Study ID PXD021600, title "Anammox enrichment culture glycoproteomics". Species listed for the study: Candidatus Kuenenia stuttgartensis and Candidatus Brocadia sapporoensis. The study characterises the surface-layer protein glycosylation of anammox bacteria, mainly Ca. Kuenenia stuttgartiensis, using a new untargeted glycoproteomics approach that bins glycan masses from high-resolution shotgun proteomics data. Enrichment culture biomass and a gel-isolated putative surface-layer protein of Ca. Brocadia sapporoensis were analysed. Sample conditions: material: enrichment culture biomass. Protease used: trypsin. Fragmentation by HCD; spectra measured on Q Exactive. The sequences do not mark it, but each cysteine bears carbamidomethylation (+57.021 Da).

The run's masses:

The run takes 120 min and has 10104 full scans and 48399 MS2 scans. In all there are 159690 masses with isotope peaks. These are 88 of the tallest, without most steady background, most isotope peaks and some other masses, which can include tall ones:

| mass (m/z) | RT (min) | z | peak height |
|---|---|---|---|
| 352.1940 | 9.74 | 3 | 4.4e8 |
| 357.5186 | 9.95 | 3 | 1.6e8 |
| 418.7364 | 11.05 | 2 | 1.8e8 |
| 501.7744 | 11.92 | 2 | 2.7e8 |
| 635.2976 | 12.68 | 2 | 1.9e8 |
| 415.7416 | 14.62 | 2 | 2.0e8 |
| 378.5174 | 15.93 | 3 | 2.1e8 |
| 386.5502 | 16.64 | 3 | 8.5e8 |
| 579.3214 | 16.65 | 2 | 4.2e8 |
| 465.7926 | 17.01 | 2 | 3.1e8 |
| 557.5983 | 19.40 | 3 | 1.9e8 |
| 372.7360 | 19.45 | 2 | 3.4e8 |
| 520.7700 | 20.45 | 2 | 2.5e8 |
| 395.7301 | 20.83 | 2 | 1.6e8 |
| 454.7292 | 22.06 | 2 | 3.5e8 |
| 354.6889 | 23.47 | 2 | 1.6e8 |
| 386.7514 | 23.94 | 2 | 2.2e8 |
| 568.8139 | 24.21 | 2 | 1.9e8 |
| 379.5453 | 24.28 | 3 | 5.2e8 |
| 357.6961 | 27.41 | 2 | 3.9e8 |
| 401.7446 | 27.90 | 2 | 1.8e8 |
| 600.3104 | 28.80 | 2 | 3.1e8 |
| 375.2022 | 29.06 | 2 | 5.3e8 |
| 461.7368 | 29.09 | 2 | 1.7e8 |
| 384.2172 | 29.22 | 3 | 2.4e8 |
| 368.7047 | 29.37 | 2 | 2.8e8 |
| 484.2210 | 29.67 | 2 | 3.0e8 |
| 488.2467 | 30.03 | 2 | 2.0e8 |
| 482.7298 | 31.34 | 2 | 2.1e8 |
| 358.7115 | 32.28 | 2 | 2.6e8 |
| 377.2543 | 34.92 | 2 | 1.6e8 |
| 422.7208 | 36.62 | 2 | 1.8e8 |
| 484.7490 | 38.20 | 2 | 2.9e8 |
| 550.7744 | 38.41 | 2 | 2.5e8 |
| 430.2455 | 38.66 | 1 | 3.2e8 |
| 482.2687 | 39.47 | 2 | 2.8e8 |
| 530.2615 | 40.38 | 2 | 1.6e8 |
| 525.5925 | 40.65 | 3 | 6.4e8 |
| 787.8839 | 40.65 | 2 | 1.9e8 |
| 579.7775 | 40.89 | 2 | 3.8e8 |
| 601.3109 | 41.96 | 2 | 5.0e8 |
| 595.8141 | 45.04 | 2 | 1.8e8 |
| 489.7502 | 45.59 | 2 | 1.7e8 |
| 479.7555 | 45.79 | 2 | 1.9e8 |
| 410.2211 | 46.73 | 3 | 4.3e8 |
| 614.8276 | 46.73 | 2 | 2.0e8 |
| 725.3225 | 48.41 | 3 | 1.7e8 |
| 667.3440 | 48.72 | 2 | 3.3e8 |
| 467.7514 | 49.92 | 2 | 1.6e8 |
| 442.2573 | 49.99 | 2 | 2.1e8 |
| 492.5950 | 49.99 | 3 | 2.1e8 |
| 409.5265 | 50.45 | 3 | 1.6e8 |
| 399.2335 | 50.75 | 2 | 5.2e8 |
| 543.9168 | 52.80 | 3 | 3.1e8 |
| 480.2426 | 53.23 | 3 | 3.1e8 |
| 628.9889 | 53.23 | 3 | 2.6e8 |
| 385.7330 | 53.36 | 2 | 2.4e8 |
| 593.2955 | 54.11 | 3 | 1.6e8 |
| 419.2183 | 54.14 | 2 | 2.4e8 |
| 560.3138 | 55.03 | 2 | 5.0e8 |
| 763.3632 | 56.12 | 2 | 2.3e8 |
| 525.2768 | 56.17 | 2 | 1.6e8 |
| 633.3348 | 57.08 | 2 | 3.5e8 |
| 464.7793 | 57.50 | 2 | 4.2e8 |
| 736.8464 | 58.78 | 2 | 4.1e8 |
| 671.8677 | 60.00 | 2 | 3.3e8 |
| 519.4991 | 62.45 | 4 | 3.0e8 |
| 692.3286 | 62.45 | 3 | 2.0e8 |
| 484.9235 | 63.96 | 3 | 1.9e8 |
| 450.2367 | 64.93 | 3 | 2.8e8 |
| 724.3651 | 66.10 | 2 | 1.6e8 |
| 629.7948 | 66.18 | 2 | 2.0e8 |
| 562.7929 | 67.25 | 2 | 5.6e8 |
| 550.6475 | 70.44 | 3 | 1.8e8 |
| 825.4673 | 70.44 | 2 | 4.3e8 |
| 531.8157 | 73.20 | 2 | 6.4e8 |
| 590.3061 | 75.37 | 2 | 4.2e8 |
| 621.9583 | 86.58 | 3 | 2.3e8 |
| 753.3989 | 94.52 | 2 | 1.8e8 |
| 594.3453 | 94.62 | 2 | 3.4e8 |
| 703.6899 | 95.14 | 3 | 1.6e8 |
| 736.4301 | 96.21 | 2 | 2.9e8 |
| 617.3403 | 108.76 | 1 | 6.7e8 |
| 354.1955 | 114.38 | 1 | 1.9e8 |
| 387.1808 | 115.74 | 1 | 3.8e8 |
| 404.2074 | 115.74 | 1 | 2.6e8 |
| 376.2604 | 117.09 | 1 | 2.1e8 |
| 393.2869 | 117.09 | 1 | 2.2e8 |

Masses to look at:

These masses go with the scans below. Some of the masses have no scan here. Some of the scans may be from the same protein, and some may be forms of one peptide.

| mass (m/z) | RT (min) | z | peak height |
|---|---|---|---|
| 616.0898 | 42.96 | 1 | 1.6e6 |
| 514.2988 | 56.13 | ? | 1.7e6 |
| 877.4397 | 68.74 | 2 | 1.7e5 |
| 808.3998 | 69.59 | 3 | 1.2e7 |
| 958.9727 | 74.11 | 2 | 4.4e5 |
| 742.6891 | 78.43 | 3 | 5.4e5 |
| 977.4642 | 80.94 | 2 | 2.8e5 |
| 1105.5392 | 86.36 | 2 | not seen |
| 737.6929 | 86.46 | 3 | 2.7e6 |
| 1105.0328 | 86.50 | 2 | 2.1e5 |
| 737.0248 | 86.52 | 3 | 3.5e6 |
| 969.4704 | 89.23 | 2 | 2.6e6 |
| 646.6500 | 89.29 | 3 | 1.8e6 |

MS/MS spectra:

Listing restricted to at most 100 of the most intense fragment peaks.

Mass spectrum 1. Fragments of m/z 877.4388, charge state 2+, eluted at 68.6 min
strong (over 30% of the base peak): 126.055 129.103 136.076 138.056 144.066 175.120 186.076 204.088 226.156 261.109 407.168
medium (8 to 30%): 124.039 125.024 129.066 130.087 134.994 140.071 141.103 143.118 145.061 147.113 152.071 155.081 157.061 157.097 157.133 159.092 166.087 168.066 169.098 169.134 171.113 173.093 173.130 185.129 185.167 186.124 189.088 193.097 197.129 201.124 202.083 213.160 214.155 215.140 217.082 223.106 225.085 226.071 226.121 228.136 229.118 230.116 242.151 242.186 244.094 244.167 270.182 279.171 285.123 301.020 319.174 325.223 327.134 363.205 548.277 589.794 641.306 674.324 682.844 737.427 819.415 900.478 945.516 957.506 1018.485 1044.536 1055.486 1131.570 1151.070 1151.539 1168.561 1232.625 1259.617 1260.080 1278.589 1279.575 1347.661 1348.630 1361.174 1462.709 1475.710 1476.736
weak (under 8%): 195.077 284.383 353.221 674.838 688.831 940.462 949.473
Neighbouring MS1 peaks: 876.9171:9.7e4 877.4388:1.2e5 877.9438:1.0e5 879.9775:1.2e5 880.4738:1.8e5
Ions assigned: 166.087 is y1 +F; 279.171 is y2 +I; 197.129 is b2 +VP; 325.223 is b3 +K; 737.427 is b7; 900.478 is b8 +Y; 957.506 is b9 +G; 1044.536 is b10 +S; 1131.570 is b11 +S; 1232.625 is b12 +T; 1347.661 is b13 +D; 674.324 is b13++; 1475.710 is b14 +Q; 169.134 is a2; 136.076 is Y immonium
Interpretation: VPKPVSEYGSSTDQIF
Assignment confidence: confident, 98%
Source protein: Glutamate synthase (NADPH) large chain (KsCSTR_11170, Q1PYI0, Kuenenia stuttgartiensis)

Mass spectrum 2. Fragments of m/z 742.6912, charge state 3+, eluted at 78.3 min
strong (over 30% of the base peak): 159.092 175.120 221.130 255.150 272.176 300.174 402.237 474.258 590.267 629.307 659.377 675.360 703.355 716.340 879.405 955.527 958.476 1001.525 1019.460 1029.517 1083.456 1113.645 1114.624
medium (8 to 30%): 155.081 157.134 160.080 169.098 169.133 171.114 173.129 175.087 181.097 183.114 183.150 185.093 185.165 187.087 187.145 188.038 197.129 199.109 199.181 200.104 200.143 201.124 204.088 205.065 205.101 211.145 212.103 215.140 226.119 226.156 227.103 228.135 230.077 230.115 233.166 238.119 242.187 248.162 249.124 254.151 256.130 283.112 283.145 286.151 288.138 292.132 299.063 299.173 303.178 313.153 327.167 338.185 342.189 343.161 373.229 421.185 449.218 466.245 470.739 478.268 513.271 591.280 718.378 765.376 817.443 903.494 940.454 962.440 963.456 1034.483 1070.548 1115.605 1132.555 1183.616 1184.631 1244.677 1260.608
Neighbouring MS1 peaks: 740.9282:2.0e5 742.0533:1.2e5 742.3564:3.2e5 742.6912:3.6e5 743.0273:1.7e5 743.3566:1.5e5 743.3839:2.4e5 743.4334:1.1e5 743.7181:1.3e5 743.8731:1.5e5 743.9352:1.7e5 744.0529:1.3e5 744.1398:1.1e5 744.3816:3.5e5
Ions assigned: 175.120 is y1 +R; 303.178 is y2 +Q; 466.245 is y3 +Y; 629.307 is y4 +Y; 716.340 is y5 +S; 879.405 is y6 +Y; 1083.456 is y8 +GM[Oxidation]; 590.267 is b5; 703.355 is b6 +I; 958.476 is b9 +PTG; 1029.517 is b10 +A; 286.151 is y2-NH3; 449.218 is y3-NH3; 962.440 is y7-CH4SO; 1019.460 is y8-CH4SO; 1132.555 is y9-CH4SO; 1260.608 is y11-CH4SO; 470.739 is b9-H2O++; 675.360 is a6; 1001.525 is a10; 212.103 is internal-TGA-H2O; 230.115 is internal-TGA; 238.119 is internal-PTG-H2O; 256.130 is internal-PTG; 299.173 is internal-GAIG; 327.167 is internal-PTGA
Interpretation: DRFGNIPTGAIGM[Oxidation]YSYYQR picked at isotope +1
Assignment confidence: confident, 99%
Source protein: Glutamate synthase (NADPH) large chain (KsCSTR_11170, Q1PYI0, Kuenenia stuttgartiensis)

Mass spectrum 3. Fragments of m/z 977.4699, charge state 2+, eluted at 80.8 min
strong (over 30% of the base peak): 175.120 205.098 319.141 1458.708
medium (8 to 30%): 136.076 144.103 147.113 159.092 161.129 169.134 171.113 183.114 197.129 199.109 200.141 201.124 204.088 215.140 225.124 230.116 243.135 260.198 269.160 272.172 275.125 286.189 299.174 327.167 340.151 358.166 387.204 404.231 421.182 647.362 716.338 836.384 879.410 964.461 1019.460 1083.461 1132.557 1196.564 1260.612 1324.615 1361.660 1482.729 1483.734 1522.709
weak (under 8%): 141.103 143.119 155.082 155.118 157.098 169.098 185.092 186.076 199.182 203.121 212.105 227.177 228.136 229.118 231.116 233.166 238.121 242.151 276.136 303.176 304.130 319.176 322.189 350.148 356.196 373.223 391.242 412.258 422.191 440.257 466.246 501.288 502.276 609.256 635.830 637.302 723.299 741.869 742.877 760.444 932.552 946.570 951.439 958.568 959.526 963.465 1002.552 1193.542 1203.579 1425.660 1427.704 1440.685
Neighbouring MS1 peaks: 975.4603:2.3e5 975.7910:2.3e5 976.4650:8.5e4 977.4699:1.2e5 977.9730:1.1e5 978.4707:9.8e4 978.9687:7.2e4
Ions assigned: 175.120 is y1 +R; 303.176 is y2 +Q; 466.246 is y3 +Y; 716.338 is y5 +SY; 879.410 is y6 +Y; 1083.461 is y8 +GM[Oxidation]; 1196.564 is y9 +I; 1324.615 is y11 +GA; 1425.660 is y12 +T; 1522.709 is y13 +P; 205.098 is b2 +FG; 319.141 is b3 +N; 1019.460 is y8-CH4SO; 1203.579 is y10-CH4SO; 1260.612 is y11-CH4SO; 1361.660 is y12-CH4SO; 1458.708 is y13-CH4SO; 212.105 is internal-TGA-H2O; 230.116 is internal-TGA; 242.151 is internal-GAI; 299.174 is internal-GAIG; 327.167 is internal-PTGA; 136.076 is Y immonium
Interpretation: FGNIPTGAIGM[Oxidation]YSYYQR
Assignment confidence: confident, 99%
Source protein: Glutamate synthase (NADPH) large chain (KsCSTR_11170, Q1PYI0, Kuenenia stuttgartiensis)

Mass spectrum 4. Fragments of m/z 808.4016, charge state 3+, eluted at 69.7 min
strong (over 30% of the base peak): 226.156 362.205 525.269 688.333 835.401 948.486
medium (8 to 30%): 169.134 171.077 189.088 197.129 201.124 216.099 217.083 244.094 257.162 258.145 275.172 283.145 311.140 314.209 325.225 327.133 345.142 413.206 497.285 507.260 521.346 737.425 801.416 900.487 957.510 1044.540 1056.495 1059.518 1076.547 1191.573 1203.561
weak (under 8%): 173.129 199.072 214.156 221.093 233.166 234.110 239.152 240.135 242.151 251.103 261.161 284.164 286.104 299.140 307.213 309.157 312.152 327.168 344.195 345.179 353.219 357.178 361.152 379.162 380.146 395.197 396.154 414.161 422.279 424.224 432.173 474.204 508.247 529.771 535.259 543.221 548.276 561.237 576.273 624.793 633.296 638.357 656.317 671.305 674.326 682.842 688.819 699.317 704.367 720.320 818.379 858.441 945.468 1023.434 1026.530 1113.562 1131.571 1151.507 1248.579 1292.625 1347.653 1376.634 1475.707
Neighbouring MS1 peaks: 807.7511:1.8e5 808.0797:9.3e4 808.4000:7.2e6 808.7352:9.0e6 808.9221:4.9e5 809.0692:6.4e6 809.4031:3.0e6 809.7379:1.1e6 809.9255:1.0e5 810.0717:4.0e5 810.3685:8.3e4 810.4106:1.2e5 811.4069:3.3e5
Compared with scan 1, this peptide measures about 669.32 Da heavier. Recurring here: scan 1's b7, b8, b9, b10, b11, b13, b13++ and b14. Moved by the same mass: that scan's y1 to 835.401 (y6 here), y2 to 948.486 (y7 here).
Ions assigned: 275.172 is y2 +QK; 362.205 is y3 +S; 525.269 is y4 +Y; 688.333 is y5 +Y; 835.401 is y6 +F; 948.486 is y7 +I; 1076.547 is y8 +Q; 1191.573 is y9 +D; 1292.625 is y10 +T; 197.129 is b2 +VP; 325.225 is b3 +K; 422.279 is b4 +P; 521.346 is b5 +V; 737.425 is b7 +SE; 900.487 is b8 +Y; 957.510 is b9 +G; 1044.540 is b10 +S; 1131.571 is b11 +S; 1347.653 is b13 +TD; 674.326 is b13++; 1475.707 is b14 +Q; 257.162 is y2-H2O; 258.145 is y2-NH3; 344.195 is y3-H2O; 345.179 is y3-NH3; 507.260 is y4-H2O; 508.247 is y4-NH3; 671.305 is y5-NH3; 818.379 is y6-NH3; 1059.518 is y8-NH3; 529.771 is y8-H2O++; 307.213 is b3-H2O; 1026.530 is b10-H2O; 1113.562 is b11-H2O; 169.134 is a2; 171.077 is internal-ST-H2O; 189.088 is internal-ST; 199.072 is internal-SE-H2O; 214.156 is internal-QI-CO; 216.099 is internal-SQ; 217.083 is internal-SE; 221.093 is internal-YG; 226.156 is internal-PK; 233.166 is internal-IF-CO; 242.151 is internal-QI; 244.094 is internal-DQ; 251.103 is internal-YS; 261.161 is internal-IF; 283.145 is internal-FY-CO; 284.164 is internal-PVS; 299.140 is internal-YY-CO; 311.140 is internal-FY; 327.133 is internal-YY; 345.142 is internal-TDQ; 357.178 is internal-DQI; 361.152 is internal-YSQ-H2O; 379.162 is internal-YSQ; 380.146 is internal-SEY; 413.206 is internal-PVSE; 424.224 is internal-IFY; 432.173 is internal-STDQ; 474.204 is internal-FYY; 561.237 is internal-FYYS; 576.273 is internal-PVSEY; 638.357 is internal-PKPVSE
Interpretation: VPKPVSEYGSSTDQIFYYSQK
Assignment confidence: confident, 99%
Source protein: Glutamate synthase (NADPH) large chain (KsCSTR_11170, Q1PYI0, Kuenenia stuttgartiensis)

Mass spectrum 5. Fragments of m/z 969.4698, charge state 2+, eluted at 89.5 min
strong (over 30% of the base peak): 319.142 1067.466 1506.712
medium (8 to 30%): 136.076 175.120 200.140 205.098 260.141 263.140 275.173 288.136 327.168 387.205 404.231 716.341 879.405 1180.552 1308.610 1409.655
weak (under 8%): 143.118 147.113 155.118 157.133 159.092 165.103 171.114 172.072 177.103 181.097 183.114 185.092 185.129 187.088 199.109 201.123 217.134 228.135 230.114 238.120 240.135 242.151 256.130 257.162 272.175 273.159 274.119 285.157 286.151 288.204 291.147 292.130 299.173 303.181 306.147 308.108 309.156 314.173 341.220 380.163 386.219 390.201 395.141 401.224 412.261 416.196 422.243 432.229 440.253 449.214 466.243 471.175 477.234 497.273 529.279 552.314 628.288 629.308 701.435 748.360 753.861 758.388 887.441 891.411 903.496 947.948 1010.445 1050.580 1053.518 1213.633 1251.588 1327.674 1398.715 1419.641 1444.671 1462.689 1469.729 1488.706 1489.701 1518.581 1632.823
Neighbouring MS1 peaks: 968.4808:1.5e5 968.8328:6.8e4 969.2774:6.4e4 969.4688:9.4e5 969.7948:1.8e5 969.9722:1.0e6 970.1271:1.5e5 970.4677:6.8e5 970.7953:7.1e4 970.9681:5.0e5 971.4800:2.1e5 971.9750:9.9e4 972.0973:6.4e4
Compared with scan 3, the neutral mass is about 16.00 Da lighter. Shared peaks include scan 3's b2, b3, y1, y2, y3, y5 and y6. Moved by the same mass: scan 3's y8 to 1067.466, y9 to 1180.552, y11 to 1308.610, y12 to 1409.655, y13 to 1506.712.
Ions assigned: 175.120 is y1 +R; 303.181 is y2 +Q; 466.243 is y3 +Y; 629.308 is y4 +Y; 716.341 is y5 +S; 879.405 is y6 +Y; 1010.445 is y7 +M; 1067.466 is y8 +G; 1180.552 is y9 +I; 1251.588 is y10 +A; 1308.610 is y11 +G; 1409.655 is y12 +T; 1506.712 is y13 +P; 753.861 is y13++; 205.098 is b2 +FG; 319.142 is b3 +N; 432.229 is b4 +I; 529.279 is b5 +P; 758.388 is b8 +TGA; 286.151 is y2-NH3; 449.214 is y3-NH3; 1488.706 is y13-H2O; 187.088 is b2-H2O; 177.103 is a2; 291.147 is a3; 404.231 is a4; 143.118 is internal-IG-CO; 157.133 is internal-AI-CO; 171.114 is internal-IG; 172.072 is internal-GN; 181.097 is internal-PT-H2O; 185.129 is internal-AI; 199.109 is internal-PT; 200.140 is internal-NI-CO; 228.135 is internal-NI; 230.114 is internal-TGA; 238.120 is internal-PTG-H2O; 242.151 is internal-GAI; 256.130 is internal-PTG; 285.157 is internal-GNI; 292.130 is internal-YQ; 299.173 is internal-GAIG; 327.168 is internal-PTGA; 440.253 is internal-PTGAI; 497.273 is internal-PTGAIG; 136.076 is Y immonium; 1489.701 is y13-H2O 13C
Interpretation: FGNIPTGAIGMYSYYQR
Assignment confidence: confident, 99%
Source protein: Glutamate synthase (NADPH) large chain (KsCSTR_11170, Q1PYI0, Kuenenia stuttgartiensis)

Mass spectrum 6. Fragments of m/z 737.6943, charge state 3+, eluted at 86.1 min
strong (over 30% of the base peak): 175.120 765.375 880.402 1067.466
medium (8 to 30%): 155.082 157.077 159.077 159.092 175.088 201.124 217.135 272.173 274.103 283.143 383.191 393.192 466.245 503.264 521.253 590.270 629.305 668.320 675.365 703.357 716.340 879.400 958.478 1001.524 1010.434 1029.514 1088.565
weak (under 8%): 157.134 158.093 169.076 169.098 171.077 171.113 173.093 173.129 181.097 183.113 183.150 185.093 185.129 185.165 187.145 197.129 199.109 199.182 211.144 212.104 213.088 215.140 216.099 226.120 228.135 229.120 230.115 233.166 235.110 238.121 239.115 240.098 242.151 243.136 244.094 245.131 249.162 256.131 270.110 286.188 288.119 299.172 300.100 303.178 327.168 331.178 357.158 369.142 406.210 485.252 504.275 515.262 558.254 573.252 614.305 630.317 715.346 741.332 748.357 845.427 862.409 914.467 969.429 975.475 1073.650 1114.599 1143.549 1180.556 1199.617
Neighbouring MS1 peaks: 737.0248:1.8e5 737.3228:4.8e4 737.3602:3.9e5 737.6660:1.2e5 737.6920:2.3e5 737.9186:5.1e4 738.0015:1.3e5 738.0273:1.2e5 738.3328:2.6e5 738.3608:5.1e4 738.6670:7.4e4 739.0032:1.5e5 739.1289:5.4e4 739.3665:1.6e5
Ions assigned: 175.120 is y1 +R; 303.178 is y2 +Q; 466.245 is y3 +Y; 629.305 is y4 +Y; 716.340 is y5 +S; 879.400 is y6 +Y; 1010.434 is y7 +M; 1067.466 is y8 +G; 1180.556 is y9 +I; 590.270 is b5; 703.357 is b6 +I; 958.478 is b9 +PTG; 1029.514 is b10 +A; 515.262 is b10++; 1199.617 is b12 +IG; 158.093 is y1-NH3; 573.252 is b5-NH3; 675.365 is a6; 1001.524 is a10; 212.104 is internal-TGA-H2O; 230.115 is internal-TGA; 238.121 is internal-PTG-H2O; 242.151 is internal-GAI; 256.131 is internal-PTG; 299.172 is internal-GAIG; 327.168 is internal-PTGA; 880.402 is y6 13C
Interpretation: DRFGNIPTGAIGMYSYYQR picked at isotope +2
Assignment confidence: confident, 99%
Source protein: Glutamate synthase (NADPH) large chain (KsCSTR_11170, Q1PYI0, Kuenenia stuttgartiensis)

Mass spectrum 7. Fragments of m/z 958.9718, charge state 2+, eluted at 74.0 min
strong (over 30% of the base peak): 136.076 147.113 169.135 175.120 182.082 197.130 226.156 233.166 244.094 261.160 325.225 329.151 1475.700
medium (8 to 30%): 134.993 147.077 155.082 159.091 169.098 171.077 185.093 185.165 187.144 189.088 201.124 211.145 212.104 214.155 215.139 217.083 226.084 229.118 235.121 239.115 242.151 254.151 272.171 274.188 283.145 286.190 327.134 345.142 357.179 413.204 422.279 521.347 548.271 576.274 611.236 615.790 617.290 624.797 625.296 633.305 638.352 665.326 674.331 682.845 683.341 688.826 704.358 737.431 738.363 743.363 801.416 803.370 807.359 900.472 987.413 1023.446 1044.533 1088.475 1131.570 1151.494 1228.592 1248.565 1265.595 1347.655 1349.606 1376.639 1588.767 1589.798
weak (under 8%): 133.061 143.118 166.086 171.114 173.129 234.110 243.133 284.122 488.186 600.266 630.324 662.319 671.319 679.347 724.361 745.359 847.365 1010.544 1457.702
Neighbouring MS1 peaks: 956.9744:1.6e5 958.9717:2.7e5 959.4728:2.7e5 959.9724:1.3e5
Against scan 1, this peptide measures about 163.07 Da heavier. Recurring here: scan 1's b3, b7, b8, b10, b11, b13, b13++ and b14. Moved by the same mass: that scan's y1 to 329.151 (y2 here).
Ions assigned: 182.082 is y1 +Y; 329.151 is y2 +F; 197.130 is b2 +VP; 325.225 is b3 +K; 422.279 is b4 +P; 521.347 is b5 +V; 737.431 is b7 +SE; 900.472 is b8 +Y; 1044.533 is b10 +GS; 1131.570 is b11 +S; 1347.655 is b13 +TD; 674.331 is b13++; 1475.700 is b14 +Q; 738.363 is b14++; 1588.767 is b15 +I; 665.326 is b13-H2O++; 1457.702 is b14-H2O; 169.135 is a2; 327.134 is internal-TDQ-H2O; 345.142 is internal-TDQ; 357.179 is internal-DQI; 413.204 is internal-PVSE; 638.352 is internal-PKPVSE; 136.076 is Y immonium
Interpretation: VPKPVSEYGSSTDQIFY
Assignment confidence: confident, 99%
Source protein: Glutamate synthase (NADPH) large chain (KsCSTR_11170, Q1PYI0, Kuenenia stuttgartiensis)

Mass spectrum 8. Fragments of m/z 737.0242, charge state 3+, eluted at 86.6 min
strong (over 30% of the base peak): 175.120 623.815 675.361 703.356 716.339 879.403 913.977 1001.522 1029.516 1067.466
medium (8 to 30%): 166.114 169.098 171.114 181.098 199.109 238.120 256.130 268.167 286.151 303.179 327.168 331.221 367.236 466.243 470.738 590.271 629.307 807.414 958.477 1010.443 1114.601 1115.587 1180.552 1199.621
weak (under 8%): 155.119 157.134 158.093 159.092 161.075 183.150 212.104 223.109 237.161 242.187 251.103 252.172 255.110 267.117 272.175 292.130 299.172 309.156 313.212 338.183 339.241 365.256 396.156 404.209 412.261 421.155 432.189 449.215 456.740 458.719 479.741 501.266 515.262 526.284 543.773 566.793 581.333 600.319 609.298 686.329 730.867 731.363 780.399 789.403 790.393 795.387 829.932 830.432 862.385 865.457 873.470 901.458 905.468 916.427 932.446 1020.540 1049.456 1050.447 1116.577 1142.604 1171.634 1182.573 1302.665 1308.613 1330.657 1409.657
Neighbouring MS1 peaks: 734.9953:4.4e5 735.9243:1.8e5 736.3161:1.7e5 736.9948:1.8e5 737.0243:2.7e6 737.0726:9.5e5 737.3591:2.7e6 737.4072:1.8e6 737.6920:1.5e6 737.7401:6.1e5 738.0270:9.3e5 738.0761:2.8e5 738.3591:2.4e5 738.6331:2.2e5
Against scan 5, the neutral mass is about 271.13 Da heavier. Recurring here: that scan's y4, y5, y6, y7, y8, y9, y11 and y12. Shifted by that mass: scan 5's b3 to 590.271 (b5 here), b4 to 703.356 (b6 here), b8 to 1029.516 (b10 here).
Ions assigned: 175.120 is y1 +R; 303.179 is y2 +Q; 466.243 is y3 +Y; 629.307 is y4 +Y; 716.339 is y5 +S; 879.403 is y6 +Y; 1010.443 is y7 +M; 1067.466 is y8 +G; 1180.552 is y9 +I; 1308.613 is y11 +GA; 1409.657 is y12 +T; 590.271 is b5; 703.356 is b6 +I; 901.458 is b8 +PT; 958.477 is b9 +G; 479.741 is b9++; 1029.516 is b10 +A; 515.262 is b10++; 1142.604 is b11 +I; 1199.621 is b12 +G; 600.319 is b12++; 1330.657 is b13 +M; 158.093 is y1-NH3; 286.151 is y2-NH3; 449.215 is y3-NH3; 1049.456 is y8-H2O; 1050.447 is y8-NH3; 255.110 is b2-NH3; 686.329 is b6-NH3; 470.738 is b9-H2O++; 675.361 is a6; 1001.522 is a10; 1114.601 is a11; 1171.634 is a12; 1302.665 is a13; 171.114 is internal-IG; 181.098 is internal-PT-H2O; 199.109 is internal-PT; 223.109 is internal-YS-CO; 238.120 is internal-PTG-H2O; 251.103 is internal-YS; 256.130 is internal-PTG; 292.130 is internal-YQ; 299.172 is internal-GAIG; 327.168 is internal-PTGA
Interpretation: DRFGNIPTGAIGMYSYYQR
Assignment confidence: confident, 99%
Source protein: Glutamate synthase (NADPH) large chain (KsCSTR_11170, Q1PYI0, Kuenenia stuttgartiensis)

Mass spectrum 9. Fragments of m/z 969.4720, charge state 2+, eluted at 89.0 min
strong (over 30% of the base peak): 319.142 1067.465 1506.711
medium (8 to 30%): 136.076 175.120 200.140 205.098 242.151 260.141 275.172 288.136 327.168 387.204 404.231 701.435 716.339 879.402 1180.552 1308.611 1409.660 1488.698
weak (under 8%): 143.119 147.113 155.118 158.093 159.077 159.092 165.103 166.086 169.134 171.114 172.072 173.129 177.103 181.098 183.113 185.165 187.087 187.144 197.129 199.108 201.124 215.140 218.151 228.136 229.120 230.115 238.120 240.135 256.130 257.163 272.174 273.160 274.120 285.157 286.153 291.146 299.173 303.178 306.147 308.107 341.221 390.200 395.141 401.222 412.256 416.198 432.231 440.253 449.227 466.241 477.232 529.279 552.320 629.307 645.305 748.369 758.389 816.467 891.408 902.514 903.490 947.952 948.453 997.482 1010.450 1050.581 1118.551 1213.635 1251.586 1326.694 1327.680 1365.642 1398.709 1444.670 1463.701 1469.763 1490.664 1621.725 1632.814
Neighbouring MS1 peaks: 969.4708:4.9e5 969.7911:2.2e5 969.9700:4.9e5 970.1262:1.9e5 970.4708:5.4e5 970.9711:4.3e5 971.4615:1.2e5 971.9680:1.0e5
The same precursor as scan 5 and at about the same time. Recurring here: scan 5's y6, y7, y8, y9, y10, y11, y12 and y13.
Ions assigned: 175.120 is y1 +R; 303.178 is y2 +Q; 466.241 is y3 +Y; 629.307 is y4 +Y; 716.339 is y5 +S; 879.402 is y6 +Y; 1010.450 is y7 +M; 1067.465 is y8 +G; 1180.552 is y9 +I; 1251.586 is y10 +A; 1308.611 is y11 +G; 1409.660 is y12 +T; 1506.711 is y13 +P; 205.098 is b2 +FG; 319.142 is b3 +N; 432.231 is b4 +I; 529.279 is b5 +P; 758.389 is b8 +TGA; 158.093 is y1-NH3; 286.153 is y2-NH3; 1488.698 is y13-H2O; 187.087 is b2-H2O; 177.103 is a2; 291.146 is a3; 404.231 is a4; 143.119 is internal-IG-CO; 159.077 is internal-TG; 171.114 is internal-IG; 172.072 is internal-GN; 181.098 is internal-PT-H2O; 199.108 is internal-PT; 200.140 is internal-NI-CO; 228.136 is internal-NI; 230.115 is internal-TGA; 238.120 is internal-PTG-H2O; 242.151 is internal-GAI; 256.130 is internal-PTG; 285.157 is internal-GNI; 299.173 is internal-GAIG; 327.168 is internal-PTGA; 440.253 is internal-PTGAI; 136.076 is Y immonium
Interpretation: FGNIPTGAIGMYSYYQR
Assignment confidence: confident, 99%
Source protein: Glutamate synthase (NADPH) large chain (KsCSTR_11170, Q1PYI0, Kuenenia stuttgartiensis)

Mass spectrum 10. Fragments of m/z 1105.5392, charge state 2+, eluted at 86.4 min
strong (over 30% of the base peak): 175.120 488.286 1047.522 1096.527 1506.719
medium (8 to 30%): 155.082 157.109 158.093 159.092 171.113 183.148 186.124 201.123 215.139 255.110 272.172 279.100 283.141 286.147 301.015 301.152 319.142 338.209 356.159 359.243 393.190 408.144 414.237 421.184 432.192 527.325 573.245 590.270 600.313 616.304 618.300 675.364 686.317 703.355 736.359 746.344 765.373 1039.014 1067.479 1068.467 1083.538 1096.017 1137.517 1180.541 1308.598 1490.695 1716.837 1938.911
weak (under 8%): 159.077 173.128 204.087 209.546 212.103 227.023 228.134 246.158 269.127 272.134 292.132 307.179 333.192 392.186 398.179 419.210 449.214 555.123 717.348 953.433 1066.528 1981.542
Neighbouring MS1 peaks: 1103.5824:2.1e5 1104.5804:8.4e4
Ions assigned: 175.120 is y1 +R; 1067.479 is y8; 1180.541 is y9 +I; 1308.598 is y11 +GA; 1506.719 is y13 +PT; 1047.522 is y18++; 272.134 is b2 +DR; 419.210 is b3 +F; 590.270 is b5 +GN; 703.355 is b6 +I; 600.313 is b12++; 157.109 is y1-H2O; 158.093 is y1-NH3; 286.147 is y2-NH3; 449.214 is y3-NH3; 1716.837 is y15-NH3; 1039.014 is y18-NH3++; 255.110 is b2-NH3; 573.245 is b5-NH3; 686.317 is b6-NH3; 675.364 is a6; 1096.017 is precursor-H2O++; 1096.527 is precursor-NH3++; 159.077 is internal-TG; 171.113 is internal-IG; 228.134 is internal-NI; 292.132 is internal-YQ; 319.142 is internal-FGN
Interpretation: DRFGNIPTGAIGMYSYYQR picked at isotope +1
Assignment confidence: confident, 99%
Source protein: Glutamate synthase (NADPH) large chain (KsCSTR_11170, Q1PYI0, Kuenenia stuttgartiensis)

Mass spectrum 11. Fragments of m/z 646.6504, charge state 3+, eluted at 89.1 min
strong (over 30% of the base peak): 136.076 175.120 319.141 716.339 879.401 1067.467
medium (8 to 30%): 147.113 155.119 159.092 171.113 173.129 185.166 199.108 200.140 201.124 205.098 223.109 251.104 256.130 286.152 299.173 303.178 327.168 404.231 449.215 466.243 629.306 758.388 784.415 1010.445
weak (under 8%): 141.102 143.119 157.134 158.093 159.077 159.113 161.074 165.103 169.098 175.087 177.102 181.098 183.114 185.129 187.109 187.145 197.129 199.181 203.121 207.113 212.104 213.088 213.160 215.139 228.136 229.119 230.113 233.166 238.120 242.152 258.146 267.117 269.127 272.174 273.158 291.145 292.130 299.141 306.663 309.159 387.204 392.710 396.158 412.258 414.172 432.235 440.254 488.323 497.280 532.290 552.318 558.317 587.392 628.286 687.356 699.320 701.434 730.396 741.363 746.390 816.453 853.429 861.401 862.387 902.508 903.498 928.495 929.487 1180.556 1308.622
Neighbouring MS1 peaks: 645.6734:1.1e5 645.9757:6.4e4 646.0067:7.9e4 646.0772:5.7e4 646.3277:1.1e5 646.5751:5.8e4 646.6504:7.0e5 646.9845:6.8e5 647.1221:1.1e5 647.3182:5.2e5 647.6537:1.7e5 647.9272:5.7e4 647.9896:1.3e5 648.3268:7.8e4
Same neutral mass as scan 9, at another charge and at about the same time. Shared peaks include that scan's y3, y4, y5, y6, y7, y8, y9 and y11.
Ions assigned: 175.120 is y1 +R; 303.178 is y2 +Q; 466.243 is y3 +Y; 629.306 is y4 +Y; 716.339 is y5 +S; 879.401 is y6 +Y; 1010.445 is y7 +M; 1067.467 is y8 +G; 1180.556 is y9 +I; 1308.622 is y11 +GA; 205.098 is b2 +FG; 319.141 is b3 +N; 687.356 is b7; 758.388 is b8 +A; 928.495 is b10 +IG; 158.093 is y1-NH3; 286.152 is y2-NH3; 449.215 is y3-NH3; 699.320 is y5-NH3; 861.401 is y6-H2O; 741.363 is b8-NH3; 177.102 is a2; 291.145 is a3; 730.396 is a8; 143.119 is internal-IG-CO; 157.134 is internal-AI-CO; 159.077 is internal-TG; 171.113 is internal-IG; 181.098 is internal-PT-H2O; 185.129 is internal-AI; 199.108 is internal-PT; 200.140 is internal-NI-CO; 212.104 is internal-TGA-H2O; 223.109 is internal-YS-CO; 228.136 is internal-NI; 230.113 is internal-TGA; 238.120 is internal-PTG-H2O; 242.152 is internal-GAI; 251.104 is internal-YS; 256.130 is internal-PTG; 292.130 is internal-YQ; 299.173 is internal-GAIG; 327.168 is internal-PTGA; 440.254 is internal-PTGAI; 136.076 is Y immonium
Interpretation: FGNIPTGAIGMYSYYQR
Assignment confidence: confident, 99%
Source protein: Glutamate synthase (NADPH) large chain (KsCSTR_11170, Q1PYI0, Kuenenia stuttgartiensis)

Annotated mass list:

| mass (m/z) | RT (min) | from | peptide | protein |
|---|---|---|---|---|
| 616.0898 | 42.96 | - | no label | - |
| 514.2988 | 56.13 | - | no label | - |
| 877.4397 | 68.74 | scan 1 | VPKPVSEYGSSTDQIF | Glutamate synthase (NADPH) large chain (Q1PYI0) |
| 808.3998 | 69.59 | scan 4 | VPKPVSEYGSSTDQIFYYSQK | Glutamate synthase (NADPH) large chain (Q1PYI0) |
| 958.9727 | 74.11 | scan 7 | VPKPVSEYGSSTDQIFY | Glutamate synthase (NADPH) large chain (Q1PYI0) |
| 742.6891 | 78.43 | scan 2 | DRFGNIPTGAIGM[Oxidation]YSYYQR picked at isotope +1 | Glutamate synthase (NADPH) large chain (Q1PYI0) |
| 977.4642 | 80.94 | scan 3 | FGNIPTGAIGM[Oxidation]YSYYQR | Glutamate synthase (NADPH) large chain (Q1PYI0) |
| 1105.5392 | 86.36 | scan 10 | DRFGNIPTGAIGMYSYYQR picked at isotope +1 | Glutamate synthase (NADPH) large chain (Q1PYI0) |
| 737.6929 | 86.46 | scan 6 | DRFGNIPTGAIGMYSYYQR picked at isotope +2 | Glutamate synthase (NADPH) large chain (Q1PYI0) |
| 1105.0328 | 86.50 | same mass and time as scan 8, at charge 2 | DRFGNIPTGAIGMYSYYQR | Glutamate synthase (NADPH) large chain (Q1PYI0) |
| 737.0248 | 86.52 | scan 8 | DRFGNIPTGAIGMYSYYQR | Glutamate synthase (NADPH) large chain (Q1PYI0) |
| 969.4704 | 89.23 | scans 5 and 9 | FGNIPTGAIGMYSYYQR | Glutamate synthase (NADPH) large chain (Q1PYI0) |
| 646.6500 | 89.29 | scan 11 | FGNIPTGAIGMYSYYQR | Glutamate synthase (NADPH) large chain (Q1PYI0) |

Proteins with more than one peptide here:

- Scans 1, 2, 3, 4, 5, 6, 7, 8, 9, 10 and 11: 5 peptides of Glutamate synthase (NADPH) large chain (KsCSTR_11170, Q1PYI0, Kuenenia stuttgartiensis). These scans cover residues 429-449 and 452-470 of its 525 residues.